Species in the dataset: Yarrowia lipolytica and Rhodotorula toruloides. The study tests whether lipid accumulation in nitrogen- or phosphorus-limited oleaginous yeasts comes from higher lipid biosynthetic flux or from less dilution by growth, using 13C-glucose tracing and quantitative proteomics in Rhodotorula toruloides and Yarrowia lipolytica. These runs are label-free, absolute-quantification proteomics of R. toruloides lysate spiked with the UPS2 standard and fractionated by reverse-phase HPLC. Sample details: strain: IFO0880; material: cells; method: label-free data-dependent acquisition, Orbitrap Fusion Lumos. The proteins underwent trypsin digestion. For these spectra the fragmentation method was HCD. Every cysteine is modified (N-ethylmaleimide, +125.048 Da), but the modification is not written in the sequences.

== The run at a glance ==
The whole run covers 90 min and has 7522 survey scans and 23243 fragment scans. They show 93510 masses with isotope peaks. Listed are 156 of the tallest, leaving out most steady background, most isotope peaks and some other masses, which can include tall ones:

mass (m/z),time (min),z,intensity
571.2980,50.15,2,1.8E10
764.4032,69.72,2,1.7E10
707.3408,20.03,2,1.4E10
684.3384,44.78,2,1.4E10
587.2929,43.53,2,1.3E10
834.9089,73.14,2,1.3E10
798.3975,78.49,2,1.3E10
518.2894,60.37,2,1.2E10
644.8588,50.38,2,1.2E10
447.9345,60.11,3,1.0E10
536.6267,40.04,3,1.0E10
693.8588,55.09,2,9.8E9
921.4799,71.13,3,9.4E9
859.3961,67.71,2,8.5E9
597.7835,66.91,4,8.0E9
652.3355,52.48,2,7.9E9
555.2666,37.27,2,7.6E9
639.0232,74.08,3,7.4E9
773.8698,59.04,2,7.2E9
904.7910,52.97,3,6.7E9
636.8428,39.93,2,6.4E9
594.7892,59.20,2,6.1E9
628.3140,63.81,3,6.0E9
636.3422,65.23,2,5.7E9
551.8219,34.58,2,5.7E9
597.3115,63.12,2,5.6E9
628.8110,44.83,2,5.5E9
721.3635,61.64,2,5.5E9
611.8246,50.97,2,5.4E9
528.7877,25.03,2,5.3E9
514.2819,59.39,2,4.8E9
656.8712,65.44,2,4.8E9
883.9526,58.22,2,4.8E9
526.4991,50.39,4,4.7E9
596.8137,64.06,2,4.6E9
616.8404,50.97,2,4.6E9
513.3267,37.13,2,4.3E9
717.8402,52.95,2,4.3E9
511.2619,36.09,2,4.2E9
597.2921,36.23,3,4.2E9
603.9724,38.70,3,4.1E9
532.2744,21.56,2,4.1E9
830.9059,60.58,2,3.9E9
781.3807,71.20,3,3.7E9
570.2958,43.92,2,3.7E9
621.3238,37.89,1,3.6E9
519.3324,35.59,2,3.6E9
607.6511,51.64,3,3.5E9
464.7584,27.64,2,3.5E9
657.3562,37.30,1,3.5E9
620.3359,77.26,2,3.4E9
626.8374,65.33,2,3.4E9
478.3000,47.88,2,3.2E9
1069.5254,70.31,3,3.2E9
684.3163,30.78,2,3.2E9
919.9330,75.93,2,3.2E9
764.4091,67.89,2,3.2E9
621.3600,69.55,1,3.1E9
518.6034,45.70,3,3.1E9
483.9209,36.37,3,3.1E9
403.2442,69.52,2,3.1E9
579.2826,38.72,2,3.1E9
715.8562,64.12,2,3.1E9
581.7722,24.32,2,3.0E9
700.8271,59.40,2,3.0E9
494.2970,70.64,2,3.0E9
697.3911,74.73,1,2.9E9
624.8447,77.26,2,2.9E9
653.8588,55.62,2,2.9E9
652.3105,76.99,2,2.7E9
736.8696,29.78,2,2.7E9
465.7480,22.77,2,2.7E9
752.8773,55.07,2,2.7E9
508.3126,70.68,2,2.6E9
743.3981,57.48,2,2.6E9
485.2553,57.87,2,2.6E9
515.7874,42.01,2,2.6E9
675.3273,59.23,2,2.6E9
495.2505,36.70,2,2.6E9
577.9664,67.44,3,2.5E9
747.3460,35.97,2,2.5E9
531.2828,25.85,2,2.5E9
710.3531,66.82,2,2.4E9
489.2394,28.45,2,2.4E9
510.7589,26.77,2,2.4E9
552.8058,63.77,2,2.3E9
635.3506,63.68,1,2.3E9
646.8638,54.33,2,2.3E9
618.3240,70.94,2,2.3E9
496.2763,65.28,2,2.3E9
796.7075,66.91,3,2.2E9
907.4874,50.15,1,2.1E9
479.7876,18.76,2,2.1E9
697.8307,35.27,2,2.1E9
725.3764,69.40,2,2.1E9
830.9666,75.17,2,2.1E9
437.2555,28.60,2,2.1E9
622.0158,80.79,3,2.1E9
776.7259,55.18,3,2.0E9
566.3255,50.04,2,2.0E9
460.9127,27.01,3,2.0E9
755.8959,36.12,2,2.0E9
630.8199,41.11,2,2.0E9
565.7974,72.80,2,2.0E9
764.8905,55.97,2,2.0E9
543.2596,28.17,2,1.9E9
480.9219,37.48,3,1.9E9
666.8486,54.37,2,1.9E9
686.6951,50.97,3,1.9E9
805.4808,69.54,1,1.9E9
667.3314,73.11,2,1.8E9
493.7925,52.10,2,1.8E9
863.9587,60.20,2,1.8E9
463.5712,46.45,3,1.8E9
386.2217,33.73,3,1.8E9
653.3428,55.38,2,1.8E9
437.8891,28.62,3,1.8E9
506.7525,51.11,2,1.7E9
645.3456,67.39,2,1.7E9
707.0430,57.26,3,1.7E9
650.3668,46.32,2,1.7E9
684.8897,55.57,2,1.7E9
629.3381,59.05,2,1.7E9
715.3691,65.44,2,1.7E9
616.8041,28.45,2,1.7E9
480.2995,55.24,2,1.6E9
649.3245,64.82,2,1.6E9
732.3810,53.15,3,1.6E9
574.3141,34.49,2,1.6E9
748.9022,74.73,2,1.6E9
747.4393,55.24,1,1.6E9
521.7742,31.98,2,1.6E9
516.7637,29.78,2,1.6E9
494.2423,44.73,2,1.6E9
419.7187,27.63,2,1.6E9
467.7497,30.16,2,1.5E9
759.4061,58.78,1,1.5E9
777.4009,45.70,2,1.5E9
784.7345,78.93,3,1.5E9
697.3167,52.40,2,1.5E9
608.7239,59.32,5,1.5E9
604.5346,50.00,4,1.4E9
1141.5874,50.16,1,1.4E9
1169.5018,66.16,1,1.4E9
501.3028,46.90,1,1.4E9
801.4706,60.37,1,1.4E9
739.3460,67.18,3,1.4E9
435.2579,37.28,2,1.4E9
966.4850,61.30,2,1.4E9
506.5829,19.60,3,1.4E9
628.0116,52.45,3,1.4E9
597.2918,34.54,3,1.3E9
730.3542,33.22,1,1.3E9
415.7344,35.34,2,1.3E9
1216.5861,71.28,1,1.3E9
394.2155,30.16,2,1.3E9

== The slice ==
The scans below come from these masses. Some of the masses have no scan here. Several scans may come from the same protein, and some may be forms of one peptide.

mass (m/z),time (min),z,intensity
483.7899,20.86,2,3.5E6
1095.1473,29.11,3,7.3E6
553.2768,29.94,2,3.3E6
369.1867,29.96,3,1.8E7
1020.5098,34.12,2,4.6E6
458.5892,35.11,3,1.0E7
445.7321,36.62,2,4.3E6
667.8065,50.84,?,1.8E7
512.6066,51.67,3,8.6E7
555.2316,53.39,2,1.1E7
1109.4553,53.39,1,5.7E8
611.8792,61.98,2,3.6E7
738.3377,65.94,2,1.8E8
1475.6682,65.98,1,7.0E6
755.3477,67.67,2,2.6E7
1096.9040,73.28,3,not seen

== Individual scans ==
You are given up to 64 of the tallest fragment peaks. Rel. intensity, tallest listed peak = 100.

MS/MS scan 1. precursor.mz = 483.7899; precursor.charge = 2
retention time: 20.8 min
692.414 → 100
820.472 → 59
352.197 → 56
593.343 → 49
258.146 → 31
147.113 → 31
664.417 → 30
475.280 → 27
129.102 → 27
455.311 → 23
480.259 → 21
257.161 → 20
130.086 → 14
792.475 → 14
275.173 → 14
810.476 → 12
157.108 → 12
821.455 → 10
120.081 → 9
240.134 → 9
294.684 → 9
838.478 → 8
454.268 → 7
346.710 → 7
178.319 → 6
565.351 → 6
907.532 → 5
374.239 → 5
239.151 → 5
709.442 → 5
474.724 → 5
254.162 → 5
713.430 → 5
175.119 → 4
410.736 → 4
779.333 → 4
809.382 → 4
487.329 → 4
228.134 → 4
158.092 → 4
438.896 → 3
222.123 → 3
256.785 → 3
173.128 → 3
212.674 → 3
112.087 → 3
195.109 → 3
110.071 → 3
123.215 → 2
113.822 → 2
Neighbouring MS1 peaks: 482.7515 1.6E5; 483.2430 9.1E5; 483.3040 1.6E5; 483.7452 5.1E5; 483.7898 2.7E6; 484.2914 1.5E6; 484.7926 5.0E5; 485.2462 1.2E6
Fragment matches:
y1	147.113
y2	275.173
y3	374.239
y4	487.329
y6	713.430
y7	810.476
b2	254.162
b4	480.259
b5	593.343
b6	692.414
b6^2+	346.710
b7	820.472
b7^2+	410.736
y1-H2O	129.102
y1-NH3	130.086
y2-H2O	257.161
y2-NH3	258.146
a5	565.351
a6	664.417
a7	792.475
p-NH3^2+	475.280
internal VQ	228.134
imm(R-NH3)	112.087
Candidate peptides:
1. RPPELVQK (prob. 99%)
From: DUF3835 domain-containing protein (FGENESH: predicted gene_8.35, A0A0K3CF43)

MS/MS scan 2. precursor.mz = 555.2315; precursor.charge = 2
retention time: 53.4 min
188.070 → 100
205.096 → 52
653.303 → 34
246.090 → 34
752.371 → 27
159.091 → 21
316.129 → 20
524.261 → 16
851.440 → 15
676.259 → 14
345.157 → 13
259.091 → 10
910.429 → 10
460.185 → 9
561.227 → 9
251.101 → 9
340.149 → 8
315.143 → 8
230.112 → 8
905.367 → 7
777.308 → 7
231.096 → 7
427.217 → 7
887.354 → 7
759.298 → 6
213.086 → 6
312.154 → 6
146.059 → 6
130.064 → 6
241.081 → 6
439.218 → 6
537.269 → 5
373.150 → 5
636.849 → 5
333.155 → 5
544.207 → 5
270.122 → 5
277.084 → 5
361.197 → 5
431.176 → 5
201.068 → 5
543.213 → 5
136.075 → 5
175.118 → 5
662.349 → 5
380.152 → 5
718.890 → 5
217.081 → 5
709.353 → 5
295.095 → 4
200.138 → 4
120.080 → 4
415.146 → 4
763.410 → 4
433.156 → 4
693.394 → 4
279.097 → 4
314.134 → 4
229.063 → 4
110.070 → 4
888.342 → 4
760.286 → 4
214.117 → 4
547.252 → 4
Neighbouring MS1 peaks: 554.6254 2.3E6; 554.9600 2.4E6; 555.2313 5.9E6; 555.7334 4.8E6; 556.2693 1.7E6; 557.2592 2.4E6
Fragment matches:
y1	205.096
y2	333.155
b2	246.090
b3	345.157
b4	460.185
b5	561.227
b6	676.259
b7	777.308
b8	905.367
y2-H2O	315.143
y2-NH3	316.129
b2-NH3	229.063
b5-H2O	543.213
b5-NH3	544.207
b7-H2O	759.298
b7-NH3	760.286
b8-H2O	887.354
b8-NH3	888.342
internal VDTD	431.176
internal DTDT	433.156
imm(W)	159.091
Candidate peptides:
1. MNVDTDTQW (prob. 99%)
From: fructose-bisphosphate aldolase (FGENESH: predicted gene_7.294, A0A0K3CGG0)

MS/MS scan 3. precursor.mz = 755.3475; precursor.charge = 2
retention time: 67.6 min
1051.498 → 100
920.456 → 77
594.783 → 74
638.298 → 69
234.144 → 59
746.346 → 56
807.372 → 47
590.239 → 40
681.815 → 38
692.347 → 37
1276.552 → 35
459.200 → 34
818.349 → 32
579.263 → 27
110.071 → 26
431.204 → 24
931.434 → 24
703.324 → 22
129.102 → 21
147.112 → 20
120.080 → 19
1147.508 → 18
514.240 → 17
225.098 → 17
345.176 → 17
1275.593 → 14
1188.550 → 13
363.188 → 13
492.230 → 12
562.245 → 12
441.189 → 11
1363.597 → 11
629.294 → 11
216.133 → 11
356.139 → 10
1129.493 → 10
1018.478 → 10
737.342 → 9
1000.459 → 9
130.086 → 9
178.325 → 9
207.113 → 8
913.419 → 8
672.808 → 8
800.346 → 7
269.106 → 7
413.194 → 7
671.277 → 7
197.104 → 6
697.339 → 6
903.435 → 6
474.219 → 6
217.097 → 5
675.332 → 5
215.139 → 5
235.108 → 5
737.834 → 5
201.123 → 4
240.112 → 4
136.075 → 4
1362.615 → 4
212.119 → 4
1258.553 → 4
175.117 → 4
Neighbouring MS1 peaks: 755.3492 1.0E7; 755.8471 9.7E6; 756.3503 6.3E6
Fragment matches:
y1	147.112
y2	234.144
y3	363.188
y4	492.230
y5	579.263
y6	692.347
y7	807.372
y8	920.456
y9	1051.498
y10	1188.550
y10^2+	594.783
y11	1275.593
y11^2+	638.298
y12	1362.615
y12^2+	681.815
b2	235.108
b4	459.200
b5	590.239
b6	703.324
b7	818.349
b8	931.434
b10	1147.508
b11	1276.552
y1-H2O	129.102
y1-NH3	130.086
y2-H2O	216.133
y3-H2O	345.176
y4-H2O	474.219
y8-NH3	903.435
y11-H2O^2+	629.294
y12-H2O^2+	672.808
b2-H2O	217.097
b4-H2O	441.189
b7-H2O	800.346
b8-H2O	913.419
b9-H2O	1000.459
b10-H2O	1129.493
b11-H2O	1258.553
a2	207.113
a4	431.204
a5	562.245
a6	675.332
p-H2O^2+	746.346
internal SH-CO	197.104
internal LS	201.123
internal SH	225.098
internal HM	269.106
internal SHM	356.139
imm(H)	110.071
imm(F)	120.080
Candidate peptides:
1. FSSHMLDLSEESK (prob. 99%)
From: fructose-bisphosphate aldolase (FGENESH: predicted gene_7.294, A0A0K3CGG0)

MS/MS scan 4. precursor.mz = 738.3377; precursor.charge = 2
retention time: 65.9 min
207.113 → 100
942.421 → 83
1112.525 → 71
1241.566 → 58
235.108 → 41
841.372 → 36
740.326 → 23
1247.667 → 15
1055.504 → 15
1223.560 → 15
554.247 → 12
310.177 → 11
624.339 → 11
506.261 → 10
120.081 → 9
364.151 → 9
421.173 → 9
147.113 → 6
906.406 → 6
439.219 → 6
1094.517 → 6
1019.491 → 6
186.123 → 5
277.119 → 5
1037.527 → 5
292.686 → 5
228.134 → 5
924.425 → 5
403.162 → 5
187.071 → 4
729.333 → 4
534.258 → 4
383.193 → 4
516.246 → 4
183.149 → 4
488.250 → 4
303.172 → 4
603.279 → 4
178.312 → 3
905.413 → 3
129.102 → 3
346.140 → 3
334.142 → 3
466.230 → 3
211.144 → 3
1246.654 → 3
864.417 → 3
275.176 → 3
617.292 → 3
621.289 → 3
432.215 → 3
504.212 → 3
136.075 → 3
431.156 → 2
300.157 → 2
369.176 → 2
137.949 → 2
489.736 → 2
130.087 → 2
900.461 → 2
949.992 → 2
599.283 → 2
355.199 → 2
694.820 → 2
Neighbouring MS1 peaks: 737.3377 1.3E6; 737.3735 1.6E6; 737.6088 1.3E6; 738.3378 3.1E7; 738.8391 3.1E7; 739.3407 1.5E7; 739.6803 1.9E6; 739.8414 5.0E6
Fragment matches:
y1	147.113
y2	310.177
y3	439.219
y4	554.247
y5	740.326
y6	841.372
y7	942.421
y8	1055.504
y9	1112.525
y10	1241.566
y10^2+	621.289
y11^2+	694.820
b2	235.108
b3	364.151
b4	421.173
b5	534.258
y1-H2O	129.102
y1-NH3	130.087
y9-H2O	1094.517
y10-H2O	1223.560
b3-H2O	346.140
b4-H2O	403.162
b5-H2O	516.246
b6-H2O	617.292
a2	207.113
a5	506.261
p-H2O^2+	729.333
internal EG	187.071
internal FE	277.119
internal EGL	300.157
internal FEG	334.142
internal WDE	431.156
internal TTWD	504.212
imm(F)	120.081
imm(Y)	136.075
Candidate peptides:
1. SFEGLTTWDEYK (prob. 99%)
From: Uncharacterized protein (FGENESH: predicted gene_14.268, A0A0K3CQ95)

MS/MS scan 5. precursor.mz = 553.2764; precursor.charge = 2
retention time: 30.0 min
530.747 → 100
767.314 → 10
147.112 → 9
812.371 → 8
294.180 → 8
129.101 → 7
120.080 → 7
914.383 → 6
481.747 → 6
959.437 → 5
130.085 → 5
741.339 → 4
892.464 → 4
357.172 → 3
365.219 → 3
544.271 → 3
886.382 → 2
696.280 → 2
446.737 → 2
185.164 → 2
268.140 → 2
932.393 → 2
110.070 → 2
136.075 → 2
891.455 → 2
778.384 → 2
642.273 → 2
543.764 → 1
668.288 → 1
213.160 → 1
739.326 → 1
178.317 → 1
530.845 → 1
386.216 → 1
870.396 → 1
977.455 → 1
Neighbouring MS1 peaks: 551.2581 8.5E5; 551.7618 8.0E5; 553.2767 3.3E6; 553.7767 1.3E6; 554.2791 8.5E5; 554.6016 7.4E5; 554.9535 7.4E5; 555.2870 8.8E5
Fragment matches:
y1	147.112
y2	294.180
y3	365.219
b4	642.273
b5	741.339
b6	812.371
b7	959.437
y1-H2O	129.101
y1-NH3	130.085
b2-H2O	268.140
p-H2O^2+	544.271
imm(F)	120.080
Candidate peptides:
1. ERCQVAFK (prob. 95%)
From: fructose-bisphosphate aldolase (FGENESH: predicted gene_7.294, A0A0K3CGG0)

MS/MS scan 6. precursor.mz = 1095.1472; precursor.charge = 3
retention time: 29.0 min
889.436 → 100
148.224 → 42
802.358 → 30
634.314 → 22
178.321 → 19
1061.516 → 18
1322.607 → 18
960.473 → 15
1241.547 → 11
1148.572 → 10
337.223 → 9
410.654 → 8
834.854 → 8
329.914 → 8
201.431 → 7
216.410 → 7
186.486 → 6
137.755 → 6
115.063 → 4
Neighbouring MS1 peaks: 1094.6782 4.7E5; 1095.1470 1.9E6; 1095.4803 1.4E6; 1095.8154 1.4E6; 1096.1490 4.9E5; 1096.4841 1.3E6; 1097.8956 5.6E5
Fragment matches:
y6	634.314
y9	889.436
y10	960.473
y11	1061.516
y14	1322.607
y27^2+	1241.547
b7	802.358
Candidate peptides:
1. KEDEQATPASESSADDASAASSSTAPSAPSTSSR (prob. 60%)
2. none of these (prob. 40%)
From: 20S-pre-rRNA D-site endonuclease NOB1 (AAT19DRAFT_13895, A0A2T0AA39), if the peptide is right

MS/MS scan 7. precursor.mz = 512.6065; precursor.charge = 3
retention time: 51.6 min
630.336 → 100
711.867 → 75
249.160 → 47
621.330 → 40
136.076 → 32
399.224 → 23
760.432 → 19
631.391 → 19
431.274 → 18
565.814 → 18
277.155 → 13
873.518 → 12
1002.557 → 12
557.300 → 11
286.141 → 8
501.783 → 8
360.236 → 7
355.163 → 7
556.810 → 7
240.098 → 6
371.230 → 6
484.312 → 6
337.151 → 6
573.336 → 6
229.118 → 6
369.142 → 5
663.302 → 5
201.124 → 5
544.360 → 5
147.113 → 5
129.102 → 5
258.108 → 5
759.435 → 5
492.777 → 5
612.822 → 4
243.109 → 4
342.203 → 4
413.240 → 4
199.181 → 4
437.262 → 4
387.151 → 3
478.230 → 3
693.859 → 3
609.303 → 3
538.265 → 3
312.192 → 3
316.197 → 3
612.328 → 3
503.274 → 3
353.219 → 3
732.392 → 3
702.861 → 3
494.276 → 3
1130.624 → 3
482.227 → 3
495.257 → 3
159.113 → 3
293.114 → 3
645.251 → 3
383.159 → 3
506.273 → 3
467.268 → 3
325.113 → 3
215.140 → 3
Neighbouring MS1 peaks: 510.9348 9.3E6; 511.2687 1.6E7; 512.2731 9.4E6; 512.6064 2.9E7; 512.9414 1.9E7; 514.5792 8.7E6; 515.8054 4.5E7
Fragment matches:
y1	147.113
y3	360.236
y4	431.274
y5	544.360
y6	631.391
y6^2+	316.197
y7	760.432
y8	873.518
y8^2+	437.262
y9	1002.557
y9^2+	501.783
y10	1130.624
y10^2+	565.814
y11^2+	630.336
y12^2+	711.867
b2	277.155
b5	663.302
y1-H2O	129.102
y9-H2O^2+	492.777
y10-H2O^2+	556.810
y10-NH3^2+	557.300
y11-H2O^2+	621.330
y12-H2O^2+	702.861
a2	249.160
internal SI	201.124
internal EQ-H2O	240.098
internal EQ	258.108
internal YE	293.114
internal EQE-H2O	369.142
internal EQE	387.151
imm(Y)	136.076
Candidate peptides:
1. LYEQELESIAGRK (prob. 99%)
From: Vacuolar-sorting protein SNF7 (Rt10032_c07g3217, A0A511KFP8)

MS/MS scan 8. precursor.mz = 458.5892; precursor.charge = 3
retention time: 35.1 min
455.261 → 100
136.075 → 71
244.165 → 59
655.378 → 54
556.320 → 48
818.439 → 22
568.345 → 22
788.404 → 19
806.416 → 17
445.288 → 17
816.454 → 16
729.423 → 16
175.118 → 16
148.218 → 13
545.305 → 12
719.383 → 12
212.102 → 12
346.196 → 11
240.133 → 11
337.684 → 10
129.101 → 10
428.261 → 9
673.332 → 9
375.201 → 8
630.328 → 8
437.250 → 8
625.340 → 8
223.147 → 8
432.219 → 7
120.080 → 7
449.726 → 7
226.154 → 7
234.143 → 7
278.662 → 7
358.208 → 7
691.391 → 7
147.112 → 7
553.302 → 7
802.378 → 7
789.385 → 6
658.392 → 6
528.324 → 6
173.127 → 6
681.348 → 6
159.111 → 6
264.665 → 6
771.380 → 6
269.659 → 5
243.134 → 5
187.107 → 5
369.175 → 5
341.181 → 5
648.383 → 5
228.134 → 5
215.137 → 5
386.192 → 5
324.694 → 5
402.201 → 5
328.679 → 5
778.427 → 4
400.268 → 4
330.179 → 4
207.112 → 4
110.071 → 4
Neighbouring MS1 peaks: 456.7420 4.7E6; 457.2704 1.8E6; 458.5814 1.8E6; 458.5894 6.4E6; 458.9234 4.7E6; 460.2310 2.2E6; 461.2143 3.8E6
Fragment matches:
y1	147.112
y2	244.165
y3	358.208
y4	455.261
y4^2+	228.134
y5	568.345
y6	655.378
y7	818.439
b4	428.261
b5	556.320
b5^2+	278.662
b6	719.383
b7	806.416
y1-H2O	129.101
y2-H2O	226.154
y3-NH3	341.181
y4-H2O	437.250
b5-H2O^2+	269.659
b7-H2O	788.404
b7-NH3	789.385
a4	400.268
a5	528.324
a6	691.391
internal PN	212.102
imm(Y)	136.075
Candidate peptides:
1. LRGTQYSLPNPK (prob. 99%)
From: 20S-pre-rRNA D-site endonuclease NOB1 (AAT19DRAFT_13895, A0A2T0AA39)

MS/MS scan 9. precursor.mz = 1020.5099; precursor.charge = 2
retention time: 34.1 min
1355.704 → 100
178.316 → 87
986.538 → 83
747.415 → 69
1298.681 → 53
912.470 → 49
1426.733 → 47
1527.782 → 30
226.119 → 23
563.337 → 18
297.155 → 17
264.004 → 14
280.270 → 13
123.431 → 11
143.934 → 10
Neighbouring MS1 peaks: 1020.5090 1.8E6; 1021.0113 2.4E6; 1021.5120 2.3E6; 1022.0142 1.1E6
Fragment matches:
y7	747.415
y10	986.538
y13	1298.681
y14	1355.704
y15	1426.733
y16	1527.782
y19^2+	912.470
internal PQ	226.119
internal PQA	297.155
Candidate peptides:
1. ESPQATAGPSQPAAPSPPPPR (prob. 90%)
From: Early meiotic induction protein 1 (FGENESH: predicted gene_6.154, A0A0K3CJN1)

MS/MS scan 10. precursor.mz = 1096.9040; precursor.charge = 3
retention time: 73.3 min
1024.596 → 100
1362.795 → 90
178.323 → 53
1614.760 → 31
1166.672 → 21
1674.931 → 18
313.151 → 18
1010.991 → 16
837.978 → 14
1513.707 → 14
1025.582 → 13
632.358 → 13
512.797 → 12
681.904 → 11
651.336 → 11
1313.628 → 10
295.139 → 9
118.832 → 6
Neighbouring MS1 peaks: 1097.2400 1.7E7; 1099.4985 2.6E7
Fragment matches:
y6	632.358
y10	1024.596
y10^2+	512.797
y12	1166.672
y14	1362.795
y14^2+	681.904
y17	1674.931
y17^2+	837.978
b13	1313.628
b15	1513.707
b16	1614.760
internal PSQ-H2O	295.139
internal PSQ	313.151
Candidate peptides:
1. AVEAKPEEAVASMAETPSQPVAAPPVVASVVEK (prob. 60%)
2. none of these (prob. 40%)
From: DUF3835 domain-containing protein (FGENESH: predicted gene_8.35, A0A0K3CF43), if the peptide is right

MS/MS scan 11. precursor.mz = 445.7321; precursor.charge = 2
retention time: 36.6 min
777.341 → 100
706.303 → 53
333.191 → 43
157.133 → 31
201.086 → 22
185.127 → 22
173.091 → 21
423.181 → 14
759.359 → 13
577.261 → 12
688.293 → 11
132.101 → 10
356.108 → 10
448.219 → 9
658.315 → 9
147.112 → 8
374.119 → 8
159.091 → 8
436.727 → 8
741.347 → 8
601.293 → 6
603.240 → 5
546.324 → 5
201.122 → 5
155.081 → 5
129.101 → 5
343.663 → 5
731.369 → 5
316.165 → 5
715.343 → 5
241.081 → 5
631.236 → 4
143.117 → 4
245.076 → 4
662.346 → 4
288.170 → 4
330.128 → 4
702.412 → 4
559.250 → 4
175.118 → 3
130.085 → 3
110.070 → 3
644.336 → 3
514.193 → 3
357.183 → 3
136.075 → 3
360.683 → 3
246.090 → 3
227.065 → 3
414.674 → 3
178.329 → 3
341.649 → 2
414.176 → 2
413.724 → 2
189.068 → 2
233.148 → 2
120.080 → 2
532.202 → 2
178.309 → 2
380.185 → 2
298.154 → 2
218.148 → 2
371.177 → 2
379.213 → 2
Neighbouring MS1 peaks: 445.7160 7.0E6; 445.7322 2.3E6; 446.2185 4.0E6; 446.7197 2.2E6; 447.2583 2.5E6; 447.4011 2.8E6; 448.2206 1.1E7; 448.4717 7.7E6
Fragment matches:
y1	132.101
y2	233.148
y6	662.346
b5	601.293
b6	658.315
b7	759.359
b7^2+	380.185
y6-H2O	644.336
y7-H2O^2+	379.213
b7-H2O	741.347
b7-H2O^2+	371.177
a2	201.122
a7	731.369
p-H2O^2+	436.727
Candidate peptides:
1. DLRSEGTL (prob. 90%)
From: fructose-bisphosphate aldolase (FGENESH: predicted gene_7.294, A0A0K3CGG0)

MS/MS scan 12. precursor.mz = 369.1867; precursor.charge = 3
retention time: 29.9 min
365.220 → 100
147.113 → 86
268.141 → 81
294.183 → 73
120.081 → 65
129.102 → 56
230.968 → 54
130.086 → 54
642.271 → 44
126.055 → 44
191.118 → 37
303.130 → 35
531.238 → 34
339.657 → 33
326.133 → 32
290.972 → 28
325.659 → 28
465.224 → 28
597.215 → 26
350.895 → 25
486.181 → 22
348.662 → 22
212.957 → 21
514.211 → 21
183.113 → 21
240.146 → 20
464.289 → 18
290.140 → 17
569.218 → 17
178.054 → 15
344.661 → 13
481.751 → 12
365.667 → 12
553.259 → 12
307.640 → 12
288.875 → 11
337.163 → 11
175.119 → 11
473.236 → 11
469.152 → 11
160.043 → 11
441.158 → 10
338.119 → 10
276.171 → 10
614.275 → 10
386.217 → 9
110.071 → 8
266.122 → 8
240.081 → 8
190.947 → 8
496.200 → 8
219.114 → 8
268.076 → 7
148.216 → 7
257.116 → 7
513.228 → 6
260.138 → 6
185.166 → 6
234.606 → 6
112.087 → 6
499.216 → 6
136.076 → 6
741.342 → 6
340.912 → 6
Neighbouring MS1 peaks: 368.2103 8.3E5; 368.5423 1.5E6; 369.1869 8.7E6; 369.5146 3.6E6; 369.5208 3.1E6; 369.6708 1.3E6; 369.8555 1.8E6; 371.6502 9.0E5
Same neutral mass as scan 5, in a different charge state and at about the same time. The peaks in common include that scan's b4, b5, y1, y2 and y3.
Fragment matches:
y1	147.113
y2	294.183
y3	365.220
y3^2+	183.113
y4	464.289
b3	514.211
b4	642.271
b5	741.342
y1-H2O	129.102
y1-NH3	130.086
y2-H2O	276.171
b2-H2O	268.141
b3-H2O	496.200
a4	614.275
internal RCQ	513.228
imm(R-NH3)	112.087
imm(F)	120.081
Candidate peptides:
1. ERCQVAFK (prob. 99%)
From: fructose-bisphosphate aldolase (FGENESH: predicted gene_7.294, A0A0K3CGG0)

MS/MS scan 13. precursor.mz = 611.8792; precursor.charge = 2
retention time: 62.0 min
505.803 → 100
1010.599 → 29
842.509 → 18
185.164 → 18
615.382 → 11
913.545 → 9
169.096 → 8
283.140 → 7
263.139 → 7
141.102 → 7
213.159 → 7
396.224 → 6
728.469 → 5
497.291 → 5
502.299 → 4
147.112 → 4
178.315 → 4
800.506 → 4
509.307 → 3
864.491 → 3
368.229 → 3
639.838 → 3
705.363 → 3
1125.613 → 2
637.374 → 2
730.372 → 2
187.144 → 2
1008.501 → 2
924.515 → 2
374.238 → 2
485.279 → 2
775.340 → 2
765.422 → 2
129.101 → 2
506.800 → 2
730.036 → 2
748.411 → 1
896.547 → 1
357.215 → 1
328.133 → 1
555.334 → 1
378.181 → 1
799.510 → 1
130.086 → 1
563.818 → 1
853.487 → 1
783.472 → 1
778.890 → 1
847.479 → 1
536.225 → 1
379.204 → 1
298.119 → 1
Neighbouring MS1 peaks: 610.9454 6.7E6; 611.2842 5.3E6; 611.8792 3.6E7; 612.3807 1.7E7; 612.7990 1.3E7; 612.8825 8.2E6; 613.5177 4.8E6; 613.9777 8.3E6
Fragment matches:
y1	147.112
y3	374.238
y4	502.299
y5	615.382
y6	728.469
y7	842.509
y8	913.545
y9	1010.599
y9^2+	505.803
y10^2+	555.334
b2	213.159
y1-H2O	129.101
y1-NH3	130.086
y3-NH3	357.215
y4-NH3	485.279
y9-NH3^2+	497.291
a2	185.164
internal PA-CO	141.102
internal PA	169.096
internal PAN	283.140
internal PANL	396.224
internal PANLI	509.307
Candidate peptides:
1. LVPANLIQQVK (prob. 99%)
From: Uncharacterized protein (FGENESH: predicted gene_14.268, A0A0K3CQ95)

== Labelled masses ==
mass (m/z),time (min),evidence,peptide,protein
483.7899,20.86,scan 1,RPPELVQK,DUF3835 domain-containing protein (A0A0K3CF43)
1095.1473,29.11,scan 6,KEDEQATPASESSADDASAASSSTAPSAPSTSSR (uncertain),"20S-pre-rRNA D-site endonuclease NOB1 (A0A2T0AA39), if the peptide is right"
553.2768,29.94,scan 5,ERCQVAFK,fructose-bisphosphate aldolase (A0A0K3CGG0)
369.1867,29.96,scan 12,ERCQVAFK,fructose-bisphosphate aldolase (A0A0K3CGG0)
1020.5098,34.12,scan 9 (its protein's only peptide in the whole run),ESPQATAGPSQPAAPSPPPPR,Early meiotic induction protein 1 (A0A0K3CJN1) (rests on one peptide)
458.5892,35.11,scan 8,LRGTQYSLPNPK,20S-pre-rRNA D-site endonuclease NOB1 (A0A2T0AA39)
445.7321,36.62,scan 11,DLRSEGTL,fructose-bisphosphate aldolase (A0A0K3CGG0)
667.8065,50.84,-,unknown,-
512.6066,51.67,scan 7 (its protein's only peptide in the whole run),LYEQELESIAGRK,Vacuolar-sorting protein SNF7 (A0A511KFP8) (rests on one peptide)
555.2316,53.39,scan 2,MNVDTDTQW,fructose-bisphosphate aldolase (A0A0K3CGG0)
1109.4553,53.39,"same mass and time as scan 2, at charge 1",MNVDTDTQW,fructose-bisphosphate aldolase (A0A0K3CGG0)
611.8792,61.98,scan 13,LVPANLIQQVK,Uncharacterized protein (A0A0K3CQ95)
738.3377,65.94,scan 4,SFEGLTTWDEYK,Uncharacterized protein (A0A0K3CQ95)
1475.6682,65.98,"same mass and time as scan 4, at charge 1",SFEGLTTWDEYK,Uncharacterized protein (A0A0K3CQ95)
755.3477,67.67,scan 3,FSSHMLDLSEESK,fructose-bisphosphate aldolase (A0A0K3CGG0)
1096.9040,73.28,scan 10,AVEAKPEEAVASMAETPSQPVAAPPVVASVVEK (uncertain),"DUF3835 domain-containing protein (A0A0K3CF43), if the peptide is right"

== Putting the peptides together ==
- Scans 2, 3, 5, 11 and 12: 4 peptides of fructose-bisphosphate aldolase (FGENESH: predicted gene_7.294, A0A0K3CGG0). These scans cover residues 484-496, 632-640 and 690-705 of its 705 residues.
- Scans 4 and 13: 2 peptides of Uncharacterized protein (FGENESH: predicted gene_14.268, A0A0K3CQ95). These scans cover residues 316-327 and 1728-1738 of its 2058 residues.